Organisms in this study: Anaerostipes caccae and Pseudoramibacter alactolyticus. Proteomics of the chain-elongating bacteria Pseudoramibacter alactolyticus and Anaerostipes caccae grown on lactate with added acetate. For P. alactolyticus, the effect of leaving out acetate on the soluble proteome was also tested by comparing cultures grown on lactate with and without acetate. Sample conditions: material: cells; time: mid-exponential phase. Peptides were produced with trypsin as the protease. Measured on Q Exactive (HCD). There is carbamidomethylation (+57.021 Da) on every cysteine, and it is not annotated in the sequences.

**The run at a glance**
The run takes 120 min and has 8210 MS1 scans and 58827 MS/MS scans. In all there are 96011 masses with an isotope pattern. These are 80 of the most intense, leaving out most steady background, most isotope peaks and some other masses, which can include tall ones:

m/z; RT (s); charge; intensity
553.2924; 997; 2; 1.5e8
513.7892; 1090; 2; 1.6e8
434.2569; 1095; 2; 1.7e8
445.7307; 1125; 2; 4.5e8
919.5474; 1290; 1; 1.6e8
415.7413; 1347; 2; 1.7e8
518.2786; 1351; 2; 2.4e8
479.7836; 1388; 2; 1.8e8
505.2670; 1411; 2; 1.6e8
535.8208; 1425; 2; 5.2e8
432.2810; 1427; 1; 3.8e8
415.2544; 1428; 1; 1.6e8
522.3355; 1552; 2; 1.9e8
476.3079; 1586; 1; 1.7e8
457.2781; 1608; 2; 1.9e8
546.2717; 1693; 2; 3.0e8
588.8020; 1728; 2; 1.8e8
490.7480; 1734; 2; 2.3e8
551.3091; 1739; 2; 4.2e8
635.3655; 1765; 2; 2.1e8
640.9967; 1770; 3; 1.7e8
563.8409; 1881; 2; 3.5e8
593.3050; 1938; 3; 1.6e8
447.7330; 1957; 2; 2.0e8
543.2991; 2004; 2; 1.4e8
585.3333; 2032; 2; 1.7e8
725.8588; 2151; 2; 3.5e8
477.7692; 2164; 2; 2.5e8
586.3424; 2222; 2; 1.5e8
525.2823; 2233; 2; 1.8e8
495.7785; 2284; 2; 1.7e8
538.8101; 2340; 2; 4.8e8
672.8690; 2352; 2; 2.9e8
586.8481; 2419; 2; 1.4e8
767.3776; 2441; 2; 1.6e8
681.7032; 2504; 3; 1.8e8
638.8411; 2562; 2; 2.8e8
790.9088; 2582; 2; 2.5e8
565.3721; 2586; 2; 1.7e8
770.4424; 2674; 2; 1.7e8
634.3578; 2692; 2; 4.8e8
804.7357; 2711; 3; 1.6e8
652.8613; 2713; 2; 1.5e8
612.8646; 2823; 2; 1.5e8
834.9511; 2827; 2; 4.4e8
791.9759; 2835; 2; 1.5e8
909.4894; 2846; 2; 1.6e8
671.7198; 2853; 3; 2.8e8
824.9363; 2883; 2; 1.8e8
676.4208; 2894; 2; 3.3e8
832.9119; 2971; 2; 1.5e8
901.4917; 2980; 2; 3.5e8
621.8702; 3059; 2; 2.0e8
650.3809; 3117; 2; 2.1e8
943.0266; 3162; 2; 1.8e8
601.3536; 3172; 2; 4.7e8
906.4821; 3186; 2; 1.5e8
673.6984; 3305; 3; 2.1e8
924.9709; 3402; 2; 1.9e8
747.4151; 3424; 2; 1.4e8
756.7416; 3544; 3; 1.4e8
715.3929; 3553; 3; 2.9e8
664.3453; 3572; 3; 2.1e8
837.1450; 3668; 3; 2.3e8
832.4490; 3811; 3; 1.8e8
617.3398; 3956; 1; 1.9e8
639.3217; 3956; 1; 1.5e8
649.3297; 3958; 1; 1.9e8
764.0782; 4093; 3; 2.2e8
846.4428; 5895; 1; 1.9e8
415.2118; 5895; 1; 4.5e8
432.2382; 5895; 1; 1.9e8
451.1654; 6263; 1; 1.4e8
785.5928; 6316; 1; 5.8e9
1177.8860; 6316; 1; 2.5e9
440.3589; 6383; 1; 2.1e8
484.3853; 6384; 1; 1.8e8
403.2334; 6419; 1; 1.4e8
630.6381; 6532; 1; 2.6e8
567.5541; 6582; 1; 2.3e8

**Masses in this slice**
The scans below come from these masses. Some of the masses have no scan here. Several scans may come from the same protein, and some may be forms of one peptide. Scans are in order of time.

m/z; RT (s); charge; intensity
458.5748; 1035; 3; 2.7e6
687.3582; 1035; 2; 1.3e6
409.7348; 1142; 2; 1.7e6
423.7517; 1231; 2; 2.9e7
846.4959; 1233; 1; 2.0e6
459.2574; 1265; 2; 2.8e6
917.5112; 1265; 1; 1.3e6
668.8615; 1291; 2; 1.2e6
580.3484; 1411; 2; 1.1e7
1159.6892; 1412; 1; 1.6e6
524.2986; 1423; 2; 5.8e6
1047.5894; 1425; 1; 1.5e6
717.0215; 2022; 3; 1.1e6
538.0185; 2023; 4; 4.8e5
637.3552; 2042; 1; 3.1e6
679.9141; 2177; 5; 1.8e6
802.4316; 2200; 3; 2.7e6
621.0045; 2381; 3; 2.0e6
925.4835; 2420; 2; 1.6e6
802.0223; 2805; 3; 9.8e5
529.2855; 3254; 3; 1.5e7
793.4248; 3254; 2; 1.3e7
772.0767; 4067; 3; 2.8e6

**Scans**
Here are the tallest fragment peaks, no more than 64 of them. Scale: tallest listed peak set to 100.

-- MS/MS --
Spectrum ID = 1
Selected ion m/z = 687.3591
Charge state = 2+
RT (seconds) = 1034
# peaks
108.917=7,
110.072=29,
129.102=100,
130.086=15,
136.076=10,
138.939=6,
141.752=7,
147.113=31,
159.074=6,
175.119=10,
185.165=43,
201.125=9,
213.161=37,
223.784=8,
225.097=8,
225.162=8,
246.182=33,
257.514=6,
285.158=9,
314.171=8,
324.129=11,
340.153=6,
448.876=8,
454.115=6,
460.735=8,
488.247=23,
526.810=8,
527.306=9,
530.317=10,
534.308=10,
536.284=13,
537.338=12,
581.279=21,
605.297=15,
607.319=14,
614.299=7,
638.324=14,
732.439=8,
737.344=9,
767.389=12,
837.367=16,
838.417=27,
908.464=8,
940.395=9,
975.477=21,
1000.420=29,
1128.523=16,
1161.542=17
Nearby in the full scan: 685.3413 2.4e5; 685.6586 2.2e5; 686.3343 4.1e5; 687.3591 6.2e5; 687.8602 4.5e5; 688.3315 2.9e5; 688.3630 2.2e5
Peak assignments: 147.113 (y1); 246.182 (y2); 537.338 (y4); 767.389 (y6); 838.417 (y7); 975.477 (y8); 488.247 (y8²⁺); 1161.542 (y10); 581.279 (y10²⁺); 213.161 (b2); 536.284 (b5); 607.319 (b6); 837.367 (b8); 1000.420 (b9); 1128.523 (b10); 614.299 (b11²⁺); 129.102 (y1-H2O); 130.086 (y1-NH3); 605.297 (b11-H2O²⁺); 185.165 (a2); 324.129 (internal ADH); 110.072 (imm H); 136.076 (imm Y)
Interpretation: VLADHADDYKVK 99%
Source protein: PPIC-type PPIASE domain protein (ANACAC_02162, B0MFR3, Anaerostipes caccae)

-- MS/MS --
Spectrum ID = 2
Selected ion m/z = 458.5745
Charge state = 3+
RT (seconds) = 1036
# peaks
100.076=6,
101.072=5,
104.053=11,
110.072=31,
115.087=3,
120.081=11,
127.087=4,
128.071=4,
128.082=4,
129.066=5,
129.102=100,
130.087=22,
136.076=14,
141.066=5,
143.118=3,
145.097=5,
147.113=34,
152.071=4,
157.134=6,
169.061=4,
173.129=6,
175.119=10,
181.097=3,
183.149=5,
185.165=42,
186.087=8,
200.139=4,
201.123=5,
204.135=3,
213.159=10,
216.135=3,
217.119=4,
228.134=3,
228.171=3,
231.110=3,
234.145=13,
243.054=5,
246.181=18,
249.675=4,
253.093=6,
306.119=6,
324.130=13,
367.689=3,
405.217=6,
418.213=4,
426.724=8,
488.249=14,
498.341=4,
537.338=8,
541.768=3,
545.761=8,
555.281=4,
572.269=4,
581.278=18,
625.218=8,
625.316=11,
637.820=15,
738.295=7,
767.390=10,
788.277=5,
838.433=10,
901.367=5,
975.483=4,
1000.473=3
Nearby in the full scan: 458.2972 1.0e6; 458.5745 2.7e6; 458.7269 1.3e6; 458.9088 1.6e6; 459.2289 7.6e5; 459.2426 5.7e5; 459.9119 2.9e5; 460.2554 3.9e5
The same neutral mass as scan 1, in a different charge state and at about the same time. Shared peaks include that scan's y1, y2, y4, y6, y7, y8, y8²⁺ and y10²⁺.
Peak assignments: 147.113 (y1); 246.181 (y2); 537.338 (y4); 767.390 (y6); 838.433 (y7); 975.483 (y8); 488.249 (y8²⁺); 545.761 (y9²⁺); 581.278 (y10²⁺); 637.820 (y11²⁺); 213.159 (b2); 129.102 (y1-H2O); 130.087 (y1-NH3); 228.171 (y2-H2O); 572.269 (y10-H2O²⁺); 185.165 (a2); 253.093 (internal DH); 324.130 (internal ADH); 110.072 (imm H); 136.076 (imm Y)
Interpretation: VLADHADDYKVK 99%
Source protein: PPIC-type PPIASE domain protein (ANACAC_02162, B0MFR3, Anaerostipes caccae)

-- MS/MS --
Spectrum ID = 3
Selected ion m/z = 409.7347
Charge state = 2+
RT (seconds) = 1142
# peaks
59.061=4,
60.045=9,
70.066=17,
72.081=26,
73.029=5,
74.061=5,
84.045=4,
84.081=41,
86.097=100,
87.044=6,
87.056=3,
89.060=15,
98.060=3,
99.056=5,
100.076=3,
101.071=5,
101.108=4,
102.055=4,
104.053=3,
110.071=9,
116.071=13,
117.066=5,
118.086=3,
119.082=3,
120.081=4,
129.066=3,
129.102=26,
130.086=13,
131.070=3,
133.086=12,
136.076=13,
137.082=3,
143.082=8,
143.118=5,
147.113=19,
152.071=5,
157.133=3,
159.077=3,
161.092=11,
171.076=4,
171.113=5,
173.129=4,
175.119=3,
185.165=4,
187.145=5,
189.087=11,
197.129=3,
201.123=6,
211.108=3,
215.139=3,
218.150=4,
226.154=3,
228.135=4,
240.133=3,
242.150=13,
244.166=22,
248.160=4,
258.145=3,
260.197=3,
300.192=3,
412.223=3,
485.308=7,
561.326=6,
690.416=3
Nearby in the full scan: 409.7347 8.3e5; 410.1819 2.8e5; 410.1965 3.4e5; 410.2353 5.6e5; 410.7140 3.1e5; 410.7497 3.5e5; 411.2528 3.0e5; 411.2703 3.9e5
Peak assignments: -
Interpretation: unknown

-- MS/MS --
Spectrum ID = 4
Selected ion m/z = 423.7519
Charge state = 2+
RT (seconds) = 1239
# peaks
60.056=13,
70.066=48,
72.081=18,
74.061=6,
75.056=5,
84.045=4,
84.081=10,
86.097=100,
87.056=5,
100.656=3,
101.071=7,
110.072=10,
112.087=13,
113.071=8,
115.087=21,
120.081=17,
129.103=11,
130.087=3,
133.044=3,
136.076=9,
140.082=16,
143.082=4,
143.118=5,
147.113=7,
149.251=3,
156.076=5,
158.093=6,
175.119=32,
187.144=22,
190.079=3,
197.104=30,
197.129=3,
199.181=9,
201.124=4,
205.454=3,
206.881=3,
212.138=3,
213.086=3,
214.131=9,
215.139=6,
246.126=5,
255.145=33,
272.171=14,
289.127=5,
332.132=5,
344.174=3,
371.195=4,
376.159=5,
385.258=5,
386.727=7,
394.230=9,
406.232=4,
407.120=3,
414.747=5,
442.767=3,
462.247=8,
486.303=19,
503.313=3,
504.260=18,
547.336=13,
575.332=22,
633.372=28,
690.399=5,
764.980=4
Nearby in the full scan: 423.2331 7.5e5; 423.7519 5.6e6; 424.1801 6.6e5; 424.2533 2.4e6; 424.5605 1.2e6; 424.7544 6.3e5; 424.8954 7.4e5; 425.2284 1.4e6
Peak assignments: 175.119 (y1); 272.171 (y2); 385.258 (y3); 486.303 (y4); 633.372 (y5); 214.131 (b2); 462.247 (b4); 575.332 (b5); 158.093 (y1-NH3); 255.145 (y2-NH3); 386.727 (y6-NH3²⁺); 197.104 (b2-NH3); 344.174 (b3-NH3); 547.336 (a5); 414.747 (p-H2O²⁺); 187.144 (internal TL-CO); 197.129 (internal TL-H2O); 215.139 (internal TL); 70.066 (imm P); 74.061 (imm T); 86.097 (imm L/I); 112.087 (imm R-NH3); 120.081 (imm F)
Interpretation: GRFTLPR 99%
Source protein: NADPH-dependent butanol dehydrogenase (adh, B0ME48, Anaerostipes caccae)

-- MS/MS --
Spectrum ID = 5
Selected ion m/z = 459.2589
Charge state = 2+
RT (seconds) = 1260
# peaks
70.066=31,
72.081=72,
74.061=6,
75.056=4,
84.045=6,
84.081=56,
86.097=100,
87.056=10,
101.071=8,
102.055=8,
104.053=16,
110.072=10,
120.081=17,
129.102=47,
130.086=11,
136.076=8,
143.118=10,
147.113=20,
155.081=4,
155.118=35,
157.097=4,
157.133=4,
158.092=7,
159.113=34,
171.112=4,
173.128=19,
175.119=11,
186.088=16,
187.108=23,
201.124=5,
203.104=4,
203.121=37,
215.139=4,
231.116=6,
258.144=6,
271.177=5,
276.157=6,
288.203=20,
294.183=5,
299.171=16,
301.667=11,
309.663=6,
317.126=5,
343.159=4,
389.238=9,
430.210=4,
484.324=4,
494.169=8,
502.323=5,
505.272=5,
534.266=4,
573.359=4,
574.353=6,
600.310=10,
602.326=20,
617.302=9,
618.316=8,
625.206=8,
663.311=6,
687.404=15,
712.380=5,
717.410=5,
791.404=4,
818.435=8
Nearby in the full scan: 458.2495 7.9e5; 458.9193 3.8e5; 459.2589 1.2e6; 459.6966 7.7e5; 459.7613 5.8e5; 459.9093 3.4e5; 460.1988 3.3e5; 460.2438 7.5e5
Peak assignments: 147.113 (y1); 276.157 (y2); 389.238 (y3); 502.323 (y4); 573.359 (y5); 687.404 (y6); 818.435 (y7); 231.116 (b2); 129.102 (y1-H2O); 130.086 (y1-NH3); 258.144 (y2-H2O); 203.121 (a2); 299.171 (internal NAI); 317.126 (internal MNA); 430.210 (internal MNAI); 72.081 (imm V); 84.045 (imm E-H2O); 84.081 (imm K-NH3); 86.097 (imm L/I); 87.056 (imm N); 102.055 (imm E); 104.053 (imm M)
Interpretation: VMNAIIEK 99%
Source protein: PPIC-type PPIASE domain protein (ANACAC_02162, B0MFR3, Anaerostipes caccae)

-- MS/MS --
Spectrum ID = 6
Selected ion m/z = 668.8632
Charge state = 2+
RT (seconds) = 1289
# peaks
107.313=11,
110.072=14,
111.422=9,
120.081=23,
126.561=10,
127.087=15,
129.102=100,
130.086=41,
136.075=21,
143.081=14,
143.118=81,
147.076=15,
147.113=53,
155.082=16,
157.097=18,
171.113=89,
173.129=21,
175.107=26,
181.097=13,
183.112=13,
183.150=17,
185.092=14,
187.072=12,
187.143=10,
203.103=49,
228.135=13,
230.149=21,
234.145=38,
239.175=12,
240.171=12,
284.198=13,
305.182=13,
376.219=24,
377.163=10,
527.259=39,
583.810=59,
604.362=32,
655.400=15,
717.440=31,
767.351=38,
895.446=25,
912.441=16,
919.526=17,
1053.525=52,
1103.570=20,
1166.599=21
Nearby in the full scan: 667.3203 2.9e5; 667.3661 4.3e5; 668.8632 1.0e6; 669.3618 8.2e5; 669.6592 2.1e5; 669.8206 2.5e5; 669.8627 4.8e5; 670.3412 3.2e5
Peak assignments: 147.113 (y1); 234.145 (y2); 305.182 (y3); 376.219 (y4); 767.351 (y7); 895.446 (y8); 1053.525 (y10); 527.259 (y10²⁺); 1166.599 (y11); 583.810 (y11²⁺); 171.113 (b2); 284.198 (b3); 717.440 (b7); 1103.570 (b11); 129.102 (y1-H2O); 130.086 (y1-NH3); 143.118 (a2); 143.081 (internal AA); 187.072 (internal DA); 230.149 (internal TK); 120.081 (imm F)
Interpretation: AVLGTKFEDAASK 99%
Source protein: PPIC-type PPIASE domain protein (ANACAC_02162, B0MFR3, Anaerostipes caccae)

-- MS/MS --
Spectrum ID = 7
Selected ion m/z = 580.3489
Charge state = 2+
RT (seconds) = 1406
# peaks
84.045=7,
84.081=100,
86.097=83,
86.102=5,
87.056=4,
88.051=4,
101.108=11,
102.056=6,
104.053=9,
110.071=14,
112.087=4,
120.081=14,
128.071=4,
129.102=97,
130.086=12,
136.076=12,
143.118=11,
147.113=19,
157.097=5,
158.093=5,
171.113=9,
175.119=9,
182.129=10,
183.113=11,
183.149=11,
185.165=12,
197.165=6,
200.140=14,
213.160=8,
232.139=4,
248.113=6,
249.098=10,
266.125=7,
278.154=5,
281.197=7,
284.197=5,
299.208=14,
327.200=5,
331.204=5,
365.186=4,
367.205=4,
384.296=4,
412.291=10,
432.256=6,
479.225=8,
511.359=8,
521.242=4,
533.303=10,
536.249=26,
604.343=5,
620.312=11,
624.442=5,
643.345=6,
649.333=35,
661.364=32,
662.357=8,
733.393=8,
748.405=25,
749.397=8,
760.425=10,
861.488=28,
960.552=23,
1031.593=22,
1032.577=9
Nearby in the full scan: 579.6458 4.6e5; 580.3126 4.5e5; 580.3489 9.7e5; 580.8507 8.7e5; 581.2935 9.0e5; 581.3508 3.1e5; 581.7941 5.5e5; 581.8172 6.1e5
Peak assignments: 147.113 (y1); 278.154 (y2); 365.186 (y3); 479.225 (y5); 536.249 (y6); 649.333 (y7); 748.405 (y8); 861.488 (y9); 960.552 (y10); 1031.593 (y11); 200.140 (b2); 299.208 (b3); 412.291 (b4); 511.359 (b5); 624.442 (b6); 129.102 (y1-H2O); 130.086 (y1-NH3); 182.129 (b2-H2O); 183.113 (b2-NH3); 281.197 (b3-H2O); 101.108 (a1); 384.296 (a4); 143.118 (internal AV-CO); 171.113 (internal AV); 185.165 (internal VL-CO); 213.160 (internal VL); 284.197 (internal AVL); 327.200 (internal VLGG); 84.081 (imm K-NH3); 86.097 (imm L/I); 104.053 (imm M)
Interpretation: KAVLVLGGGSMK 99%
Source protein: NADPH-dependent butanol dehydrogenase (adh, B0ME48, Anaerostipes caccae)

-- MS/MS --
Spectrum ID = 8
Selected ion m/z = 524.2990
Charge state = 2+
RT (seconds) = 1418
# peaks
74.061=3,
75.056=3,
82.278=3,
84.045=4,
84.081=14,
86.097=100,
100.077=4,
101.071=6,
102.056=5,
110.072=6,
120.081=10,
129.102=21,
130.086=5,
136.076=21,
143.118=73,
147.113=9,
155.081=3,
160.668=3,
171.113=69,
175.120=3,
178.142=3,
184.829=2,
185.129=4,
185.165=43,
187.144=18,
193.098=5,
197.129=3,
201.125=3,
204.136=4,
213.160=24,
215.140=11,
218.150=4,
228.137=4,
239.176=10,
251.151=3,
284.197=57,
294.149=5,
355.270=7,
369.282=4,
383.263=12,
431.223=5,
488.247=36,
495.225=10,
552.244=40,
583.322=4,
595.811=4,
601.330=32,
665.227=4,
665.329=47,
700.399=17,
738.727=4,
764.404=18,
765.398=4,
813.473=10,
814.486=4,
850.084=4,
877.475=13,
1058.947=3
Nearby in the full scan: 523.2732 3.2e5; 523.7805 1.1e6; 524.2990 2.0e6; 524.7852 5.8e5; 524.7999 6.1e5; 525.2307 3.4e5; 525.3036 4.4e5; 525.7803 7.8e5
Peak assignments: 147.113 (y1); 294.149 (y2); 495.225 (y5); 552.244 (y6); 665.329 (y7); 764.404 (y8); 877.475 (y9); 171.113 (b2); 284.197 (b3); 383.263 (b4); 129.102 (y1-H2O); 130.086 (y1-NH3); 431.223 (y5-CH4SO); 488.247 (y6-CH4SO); 601.330 (y7-CH4SO); 700.399 (y8-CH4SO); 143.118 (a2); 355.270 (a4); 185.165 (internal VL-CO); 213.160 (internal VL); 84.081 (imm K-NH3); 86.097 (imm L/I)
Interpretation: AVLVLGGGSM(+15.99)K 99%
Source protein: NADPH-dependent butanol dehydrogenase (adh, B0ME48, Anaerostipes caccae)

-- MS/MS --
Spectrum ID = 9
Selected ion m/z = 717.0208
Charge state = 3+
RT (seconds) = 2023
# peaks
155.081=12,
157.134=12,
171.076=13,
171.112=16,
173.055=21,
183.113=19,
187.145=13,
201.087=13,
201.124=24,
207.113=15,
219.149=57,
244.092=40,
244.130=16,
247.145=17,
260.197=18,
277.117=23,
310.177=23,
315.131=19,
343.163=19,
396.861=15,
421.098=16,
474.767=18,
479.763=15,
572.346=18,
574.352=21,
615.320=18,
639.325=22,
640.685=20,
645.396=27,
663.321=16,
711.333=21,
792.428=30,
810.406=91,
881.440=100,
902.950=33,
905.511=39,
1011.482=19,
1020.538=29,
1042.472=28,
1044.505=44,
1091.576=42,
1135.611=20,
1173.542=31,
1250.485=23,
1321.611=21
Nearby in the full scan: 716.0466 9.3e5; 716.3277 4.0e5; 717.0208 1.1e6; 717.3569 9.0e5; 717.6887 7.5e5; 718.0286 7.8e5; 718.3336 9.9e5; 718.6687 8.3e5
Peak assignments: 310.177 (y2); 639.325 (y5); 810.406 (y7); 881.440 (y8); 1044.505 (y9); 1173.542 (y10); 615.320 (b5); 479.763 (b8-H2O²⁺); 711.333 (p-NH3³⁺); 343.163 (internal NEV)
Interpretation: KQDDKTLFEYAGNEVTYK 90%
Source protein: PPIC-type PPIASE domain protein (ANACAC_02162, B0MFR3, Anaerostipes caccae)

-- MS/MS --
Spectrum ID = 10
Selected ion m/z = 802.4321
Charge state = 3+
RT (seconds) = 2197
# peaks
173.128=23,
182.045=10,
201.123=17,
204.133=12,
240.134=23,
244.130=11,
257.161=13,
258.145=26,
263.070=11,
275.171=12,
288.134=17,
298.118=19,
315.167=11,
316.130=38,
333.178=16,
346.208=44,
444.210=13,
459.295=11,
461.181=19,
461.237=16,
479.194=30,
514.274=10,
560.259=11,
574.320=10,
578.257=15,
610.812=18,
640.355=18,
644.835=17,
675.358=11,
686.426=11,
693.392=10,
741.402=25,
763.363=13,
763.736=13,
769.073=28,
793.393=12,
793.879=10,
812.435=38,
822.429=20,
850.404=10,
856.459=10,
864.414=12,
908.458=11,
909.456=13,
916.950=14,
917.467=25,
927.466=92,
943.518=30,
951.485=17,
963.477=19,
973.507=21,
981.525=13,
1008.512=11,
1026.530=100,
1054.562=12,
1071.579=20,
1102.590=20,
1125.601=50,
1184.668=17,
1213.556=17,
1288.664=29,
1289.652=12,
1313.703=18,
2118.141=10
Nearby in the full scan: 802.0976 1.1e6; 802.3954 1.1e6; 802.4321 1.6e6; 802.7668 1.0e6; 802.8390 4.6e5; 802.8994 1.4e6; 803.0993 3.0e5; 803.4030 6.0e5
Peak assignments: 275.171 (y2); 346.208 (y3); 459.295 (y4); 686.426 (y6); 943.518 (y8); 1071.579 (y9); 1184.668 (y10); 1313.703 (y11); 1102.590 (y19²⁺); 769.073 (y20³⁺); 201.123 (b2); 258.145 (b3); 444.210 (b5); 850.404 (b8); 963.477 (b9); 610.812 (b11²⁺); 916.950 (b16²⁺); 973.507 (b17²⁺); 257.161 (y2-H2O); 1054.562 (y9-NH3); 240.134 (b3-H2O); 173.128 (a2); 315.167 (internal ADK)
Interpretation: VTGADKDYIKEIQQENLIAQK via the M+1 peak 99%
Source protein: PPIC-type PPIASE domain protein (ANACAC_02162, B0MFR3, Anaerostipes caccae)

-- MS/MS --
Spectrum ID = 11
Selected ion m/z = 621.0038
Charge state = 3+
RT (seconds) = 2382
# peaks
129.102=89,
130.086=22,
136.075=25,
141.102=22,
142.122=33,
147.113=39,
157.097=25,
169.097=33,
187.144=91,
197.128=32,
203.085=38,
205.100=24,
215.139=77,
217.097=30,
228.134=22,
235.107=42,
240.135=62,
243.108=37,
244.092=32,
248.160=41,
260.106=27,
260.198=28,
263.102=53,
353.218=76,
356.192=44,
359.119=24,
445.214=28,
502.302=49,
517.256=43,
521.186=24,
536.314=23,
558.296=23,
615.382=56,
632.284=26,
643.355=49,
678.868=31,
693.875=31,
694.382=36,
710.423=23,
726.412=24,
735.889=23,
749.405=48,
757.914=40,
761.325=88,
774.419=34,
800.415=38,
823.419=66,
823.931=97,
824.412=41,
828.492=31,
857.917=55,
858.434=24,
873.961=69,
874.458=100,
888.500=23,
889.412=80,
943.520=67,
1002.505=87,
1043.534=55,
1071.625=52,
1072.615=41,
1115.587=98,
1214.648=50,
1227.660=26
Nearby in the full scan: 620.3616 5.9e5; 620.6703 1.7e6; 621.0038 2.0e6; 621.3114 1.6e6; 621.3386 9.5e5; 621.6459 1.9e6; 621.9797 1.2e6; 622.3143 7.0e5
Peak assignments: 147.113 (y1); 260.198 (y2); 502.302 (y4); 615.382 (y5); 828.492 (y7); 943.520 (y8); 1071.625 (y9); 536.314 (y9²⁺); 693.875 (y12²⁺); 757.914 (y13²⁺); 873.961 (y15²⁺); 215.139 (b2); 129.102 (y1-H2O); 130.086 (y1-NH3); 749.405 (y13-NH3²⁺); 197.128 (b2-H2O); 187.144 (a2); 356.192 (internal INQ); 694.382 (y12²⁺ isotope); 874.458 (y15²⁺ isotope)
Interpretation: ITMQDSIKDNVINQIK via the M+1 peak 99%
Source protein: PPIC-type PPIASE domain protein (ANACAC_02162, B0MFR3, Anaerostipes caccae)

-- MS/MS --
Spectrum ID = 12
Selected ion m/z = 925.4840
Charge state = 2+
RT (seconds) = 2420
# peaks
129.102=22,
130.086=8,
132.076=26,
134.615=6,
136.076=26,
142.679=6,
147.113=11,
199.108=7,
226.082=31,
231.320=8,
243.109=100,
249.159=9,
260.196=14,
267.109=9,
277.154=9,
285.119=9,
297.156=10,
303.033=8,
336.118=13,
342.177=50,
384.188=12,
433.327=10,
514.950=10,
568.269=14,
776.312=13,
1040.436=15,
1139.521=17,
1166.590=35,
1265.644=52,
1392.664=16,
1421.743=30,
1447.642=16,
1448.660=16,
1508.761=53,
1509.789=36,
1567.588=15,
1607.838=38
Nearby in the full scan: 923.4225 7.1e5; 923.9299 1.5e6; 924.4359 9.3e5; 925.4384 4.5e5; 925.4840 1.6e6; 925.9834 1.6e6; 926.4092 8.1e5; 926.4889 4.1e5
Peak assignments: 147.113 (y1); 260.196 (y2); 1166.590 (y10); 1265.644 (y11); 1421.743 (y13); 1508.761 (y14); 1607.838 (y15); 243.109 (b2); 342.177 (b3); 129.102 (y1-H2O); 130.086 (y1-NH3); 226.082 (b2-NH3); 568.269 (b6-NH3); 136.076 (imm Y)
Interpretation: NQVSGVVETDDAYVIIK 90%
Source protein: PPIC-type PPIASE domain protein (ANACAC_02162, B0MFR3, Anaerostipes caccae)

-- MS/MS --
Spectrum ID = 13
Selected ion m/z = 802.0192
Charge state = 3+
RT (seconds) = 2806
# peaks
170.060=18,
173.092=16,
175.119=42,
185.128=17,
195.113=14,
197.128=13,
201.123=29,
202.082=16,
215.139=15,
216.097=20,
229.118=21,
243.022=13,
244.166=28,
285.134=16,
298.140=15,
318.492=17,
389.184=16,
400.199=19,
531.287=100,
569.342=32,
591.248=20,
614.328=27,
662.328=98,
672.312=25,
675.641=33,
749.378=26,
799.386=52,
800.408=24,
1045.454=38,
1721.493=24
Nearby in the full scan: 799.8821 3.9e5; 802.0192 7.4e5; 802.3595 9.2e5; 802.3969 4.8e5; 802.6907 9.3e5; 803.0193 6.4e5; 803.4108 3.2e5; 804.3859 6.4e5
Peak assignments: -
Interpretation: not identified

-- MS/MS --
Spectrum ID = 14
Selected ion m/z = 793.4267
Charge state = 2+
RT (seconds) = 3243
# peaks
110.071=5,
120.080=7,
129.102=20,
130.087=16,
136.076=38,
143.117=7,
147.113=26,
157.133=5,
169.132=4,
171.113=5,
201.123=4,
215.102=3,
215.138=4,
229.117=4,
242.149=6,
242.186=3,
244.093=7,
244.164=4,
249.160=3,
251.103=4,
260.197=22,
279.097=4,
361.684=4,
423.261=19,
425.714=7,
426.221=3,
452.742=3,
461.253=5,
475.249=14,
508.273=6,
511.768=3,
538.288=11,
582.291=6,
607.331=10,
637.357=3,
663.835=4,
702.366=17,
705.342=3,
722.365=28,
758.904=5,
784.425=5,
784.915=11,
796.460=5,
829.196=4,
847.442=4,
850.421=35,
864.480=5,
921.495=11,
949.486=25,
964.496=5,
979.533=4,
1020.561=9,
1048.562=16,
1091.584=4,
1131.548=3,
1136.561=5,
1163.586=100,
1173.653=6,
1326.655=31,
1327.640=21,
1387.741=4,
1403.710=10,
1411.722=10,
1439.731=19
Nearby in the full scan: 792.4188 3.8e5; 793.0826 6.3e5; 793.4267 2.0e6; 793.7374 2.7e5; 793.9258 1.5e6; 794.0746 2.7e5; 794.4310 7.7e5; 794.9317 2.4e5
Peak assignments: 147.113 (y1); 260.197 (y2); 423.261 (y3); 538.288 (y4); 637.357 (y5); 864.480 (y7); 508.273 (b4); 607.331 (b5); 722.365 (b6); 361.684 (b6²⁺); 850.421 (b7); 425.714 (b7²⁺); 949.486 (b8); 475.249 (b8²⁺); 1048.562 (b9); 1163.586 (b10); 582.291 (b10²⁺); 1326.655 (b11); 663.835 (b11²⁺); 1439.731 (b12); 129.102 (y1-H2O); 130.087 (y1-NH3); 242.186 (y2-H2O); 1411.722 (y12-H2O); 705.342 (b6-NH3); 921.495 (a8); 1020.561 (a9); 784.425 (p-H2O²⁺); 784.915 (p-NH3²⁺); 215.102 (internal VD); 244.093 (internal DQ); 251.103 (internal DY-CO); 279.097 (internal DY); 120.080 (imm F); 136.076 (imm Y)
Interpretation: RFGFVDQVVDYLK 99%
Source protein: NADPH-dependent butanol dehydrogenase (adh, B0ME48, Anaerostipes caccae)

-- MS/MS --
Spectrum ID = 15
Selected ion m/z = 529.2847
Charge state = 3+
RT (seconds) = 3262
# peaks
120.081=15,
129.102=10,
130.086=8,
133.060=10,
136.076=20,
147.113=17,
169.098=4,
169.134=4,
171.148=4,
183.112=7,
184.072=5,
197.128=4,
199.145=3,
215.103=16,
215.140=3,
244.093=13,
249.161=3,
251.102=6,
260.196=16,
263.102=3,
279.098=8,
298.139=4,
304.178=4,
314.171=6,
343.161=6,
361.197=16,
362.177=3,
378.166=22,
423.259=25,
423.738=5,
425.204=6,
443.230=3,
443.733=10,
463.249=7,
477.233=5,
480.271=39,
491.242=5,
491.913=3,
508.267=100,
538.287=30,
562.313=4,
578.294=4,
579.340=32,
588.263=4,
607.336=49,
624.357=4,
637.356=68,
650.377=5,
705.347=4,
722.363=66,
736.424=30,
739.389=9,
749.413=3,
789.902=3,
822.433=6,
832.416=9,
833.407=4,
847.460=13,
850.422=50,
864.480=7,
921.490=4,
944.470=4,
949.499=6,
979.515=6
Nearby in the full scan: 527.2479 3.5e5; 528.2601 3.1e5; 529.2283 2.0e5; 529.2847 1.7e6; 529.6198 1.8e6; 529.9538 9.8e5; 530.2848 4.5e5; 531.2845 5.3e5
Same neutral mass as scan 14, in a different charge state and at about the same time. Recurring here: that scan's b6, b7, y1, y2, y3, y4, y5 and y7.
Peak assignments: 147.113 (y1); 260.196 (y2); 423.259 (y3); 538.287 (y4); 637.356 (y5); 736.424 (y6); 864.480 (y7); 979.515 (y8); 304.178 (b2); 361.197 (b3); 508.267 (b4); 607.336 (b5); 722.363 (b6); 850.422 (b7); 129.102 (y1-H2O); 130.086 (y1-NH3); 847.460 (y7-NH3); 423.738 (y7-H2O²⁺); 491.242 (b4-NH3); 832.416 (b7-H2O); 480.271 (a4); 579.340 (a5); 171.148 (internal VV-CO); 199.145 (internal VV); 215.103 (internal VD); 244.093 (internal DQ); 251.102 (internal DY-CO); 279.098 (internal DY); 314.171 (internal VVD); 343.161 (internal VDQ); 378.166 (internal VDY); 477.233 (internal VVDY); 120.081 (imm F); 136.076 (imm Y)
Interpretation: RFGFVDQVVDYLK 99%
Source protein: NADPH-dependent butanol dehydrogenase (adh, B0ME48, Anaerostipes caccae)

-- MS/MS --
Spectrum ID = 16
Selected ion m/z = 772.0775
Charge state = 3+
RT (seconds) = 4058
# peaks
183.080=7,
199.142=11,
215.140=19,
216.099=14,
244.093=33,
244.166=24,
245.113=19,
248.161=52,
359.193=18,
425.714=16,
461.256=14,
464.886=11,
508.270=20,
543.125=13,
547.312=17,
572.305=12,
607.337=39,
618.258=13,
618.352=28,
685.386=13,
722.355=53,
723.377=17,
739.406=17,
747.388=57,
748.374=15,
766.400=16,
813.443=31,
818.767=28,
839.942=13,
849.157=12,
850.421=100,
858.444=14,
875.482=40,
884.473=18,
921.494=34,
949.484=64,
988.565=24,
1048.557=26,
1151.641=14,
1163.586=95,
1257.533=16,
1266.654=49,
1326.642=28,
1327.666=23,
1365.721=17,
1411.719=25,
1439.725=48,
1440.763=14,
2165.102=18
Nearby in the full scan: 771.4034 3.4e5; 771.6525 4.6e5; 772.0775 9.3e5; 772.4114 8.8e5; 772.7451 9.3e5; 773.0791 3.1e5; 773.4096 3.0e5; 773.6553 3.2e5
Relative to scan 14, this peptide measures about 728.37 Da heavier. Shared peaks include that scan's b6, b7, b7²⁺, b8, b9, b10, b11 and b12. Moved by the same mass: scan 14's y1 to 875.482 (y8 here), y2 to 988.565 (y9 here), y3 to 1151.641 (y10 here), y4 to 1266.654 (y11 here), y5 to 1365.721 (y12 here).
Peak assignments: 248.161 (y2); 547.312 (y5); 618.352 (y6); 747.388 (y7); 875.482 (y8); 988.565 (y9); 1151.641 (y10); 1266.654 (y11); 1365.721 (y12); 508.270 (b4); 607.337 (b5); 722.355 (b6); 850.421 (b7); 425.714 (b7²⁺); 949.484 (b8); 1048.557 (b9); 1163.586 (b10); 1326.642 (b11); 1439.725 (b12); 884.473 (b15²⁺); 359.193 (y3-H2O); 858.444 (y8-NH3); 839.942 (b14-H2O²⁺); 921.494 (a8); 766.400 (p-NH3³⁺); 199.142 (internal VV); 216.099 (internal DQ-CO); 244.093 (internal DQ)
Interpretation: RFGFVDQVVDYLKEAGIETK 99%
Source protein: NADPH-dependent butanol dehydrogenase (adh, B0ME48, Anaerostipes caccae)

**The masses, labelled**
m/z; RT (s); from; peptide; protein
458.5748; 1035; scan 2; VLADHADDYKVK; PPIC-type PPIASE domain protein (B0MFR3)
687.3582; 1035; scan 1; VLADHADDYKVK; PPIC-type PPIASE domain protein (B0MFR3)
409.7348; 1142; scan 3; unknown; -
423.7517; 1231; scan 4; GRFTLPR; adh
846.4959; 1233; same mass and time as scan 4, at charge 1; GRFTLPR; adh
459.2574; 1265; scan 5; VMNAIIEK; PPIC-type PPIASE domain protein (B0MFR3)
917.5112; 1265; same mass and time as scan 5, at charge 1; VMNAIIEK; PPIC-type PPIASE domain protein (B0MFR3)
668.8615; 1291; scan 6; AVLGTKFEDAASK; PPIC-type PPIASE domain protein (B0MFR3)
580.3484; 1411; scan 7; KAVLVLGGGSMK; adh
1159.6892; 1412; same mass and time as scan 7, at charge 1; KAVLVLGGGSMK; adh
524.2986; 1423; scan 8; AVLVLGGGSM(+15.99)K; adh
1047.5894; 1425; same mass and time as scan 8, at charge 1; AVLVLGGGSM(+15.99)K; adh
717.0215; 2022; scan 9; KQDDKTLFEYAGNEVTYK; PPIC-type PPIASE domain protein (B0MFR3)
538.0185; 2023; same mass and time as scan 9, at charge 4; KQDDKTLFEYAGNEVTYK; PPIC-type PPIASE domain protein (B0MFR3)
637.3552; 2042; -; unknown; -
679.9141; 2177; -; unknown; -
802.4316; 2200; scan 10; VTGADKDYIKEIQQENLIAQK via the M+1 peak; PPIC-type PPIASE domain protein (B0MFR3)
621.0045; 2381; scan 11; ITMQDSIKDNVINQIK via the M+1 peak; PPIC-type PPIASE domain protein (B0MFR3)
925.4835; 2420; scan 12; NQVSGVVETDDAYVIIK; PPIC-type PPIASE domain protein (B0MFR3)
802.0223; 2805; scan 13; unknown; -
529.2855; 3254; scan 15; RFGFVDQVVDYLK; adh
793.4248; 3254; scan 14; RFGFVDQVVDYLK; adh
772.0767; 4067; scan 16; RFGFVDQVVDYLKEAGIETK; adh

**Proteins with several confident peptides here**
- Scans 1, 2, 5, 6, 9, 10, 11 and 12: 7 peptides of PPIC-type PPIASE domain protein (ANACAC_02162, B0MFR3, Anaerostipes caccae). These scans cover residues 27-44, 83-98, 102-113, 141-169, 251-263 and 267-283 of its 370 residues.
- Scans 4, 7, 8, 14, 15 and 16: 5 peptides of NADPH-dependent butanol dehydrogenase (adh, B0ME48, Anaerostipes caccae). These scans cover residues 2-8 and 27-58 of its 391 residues.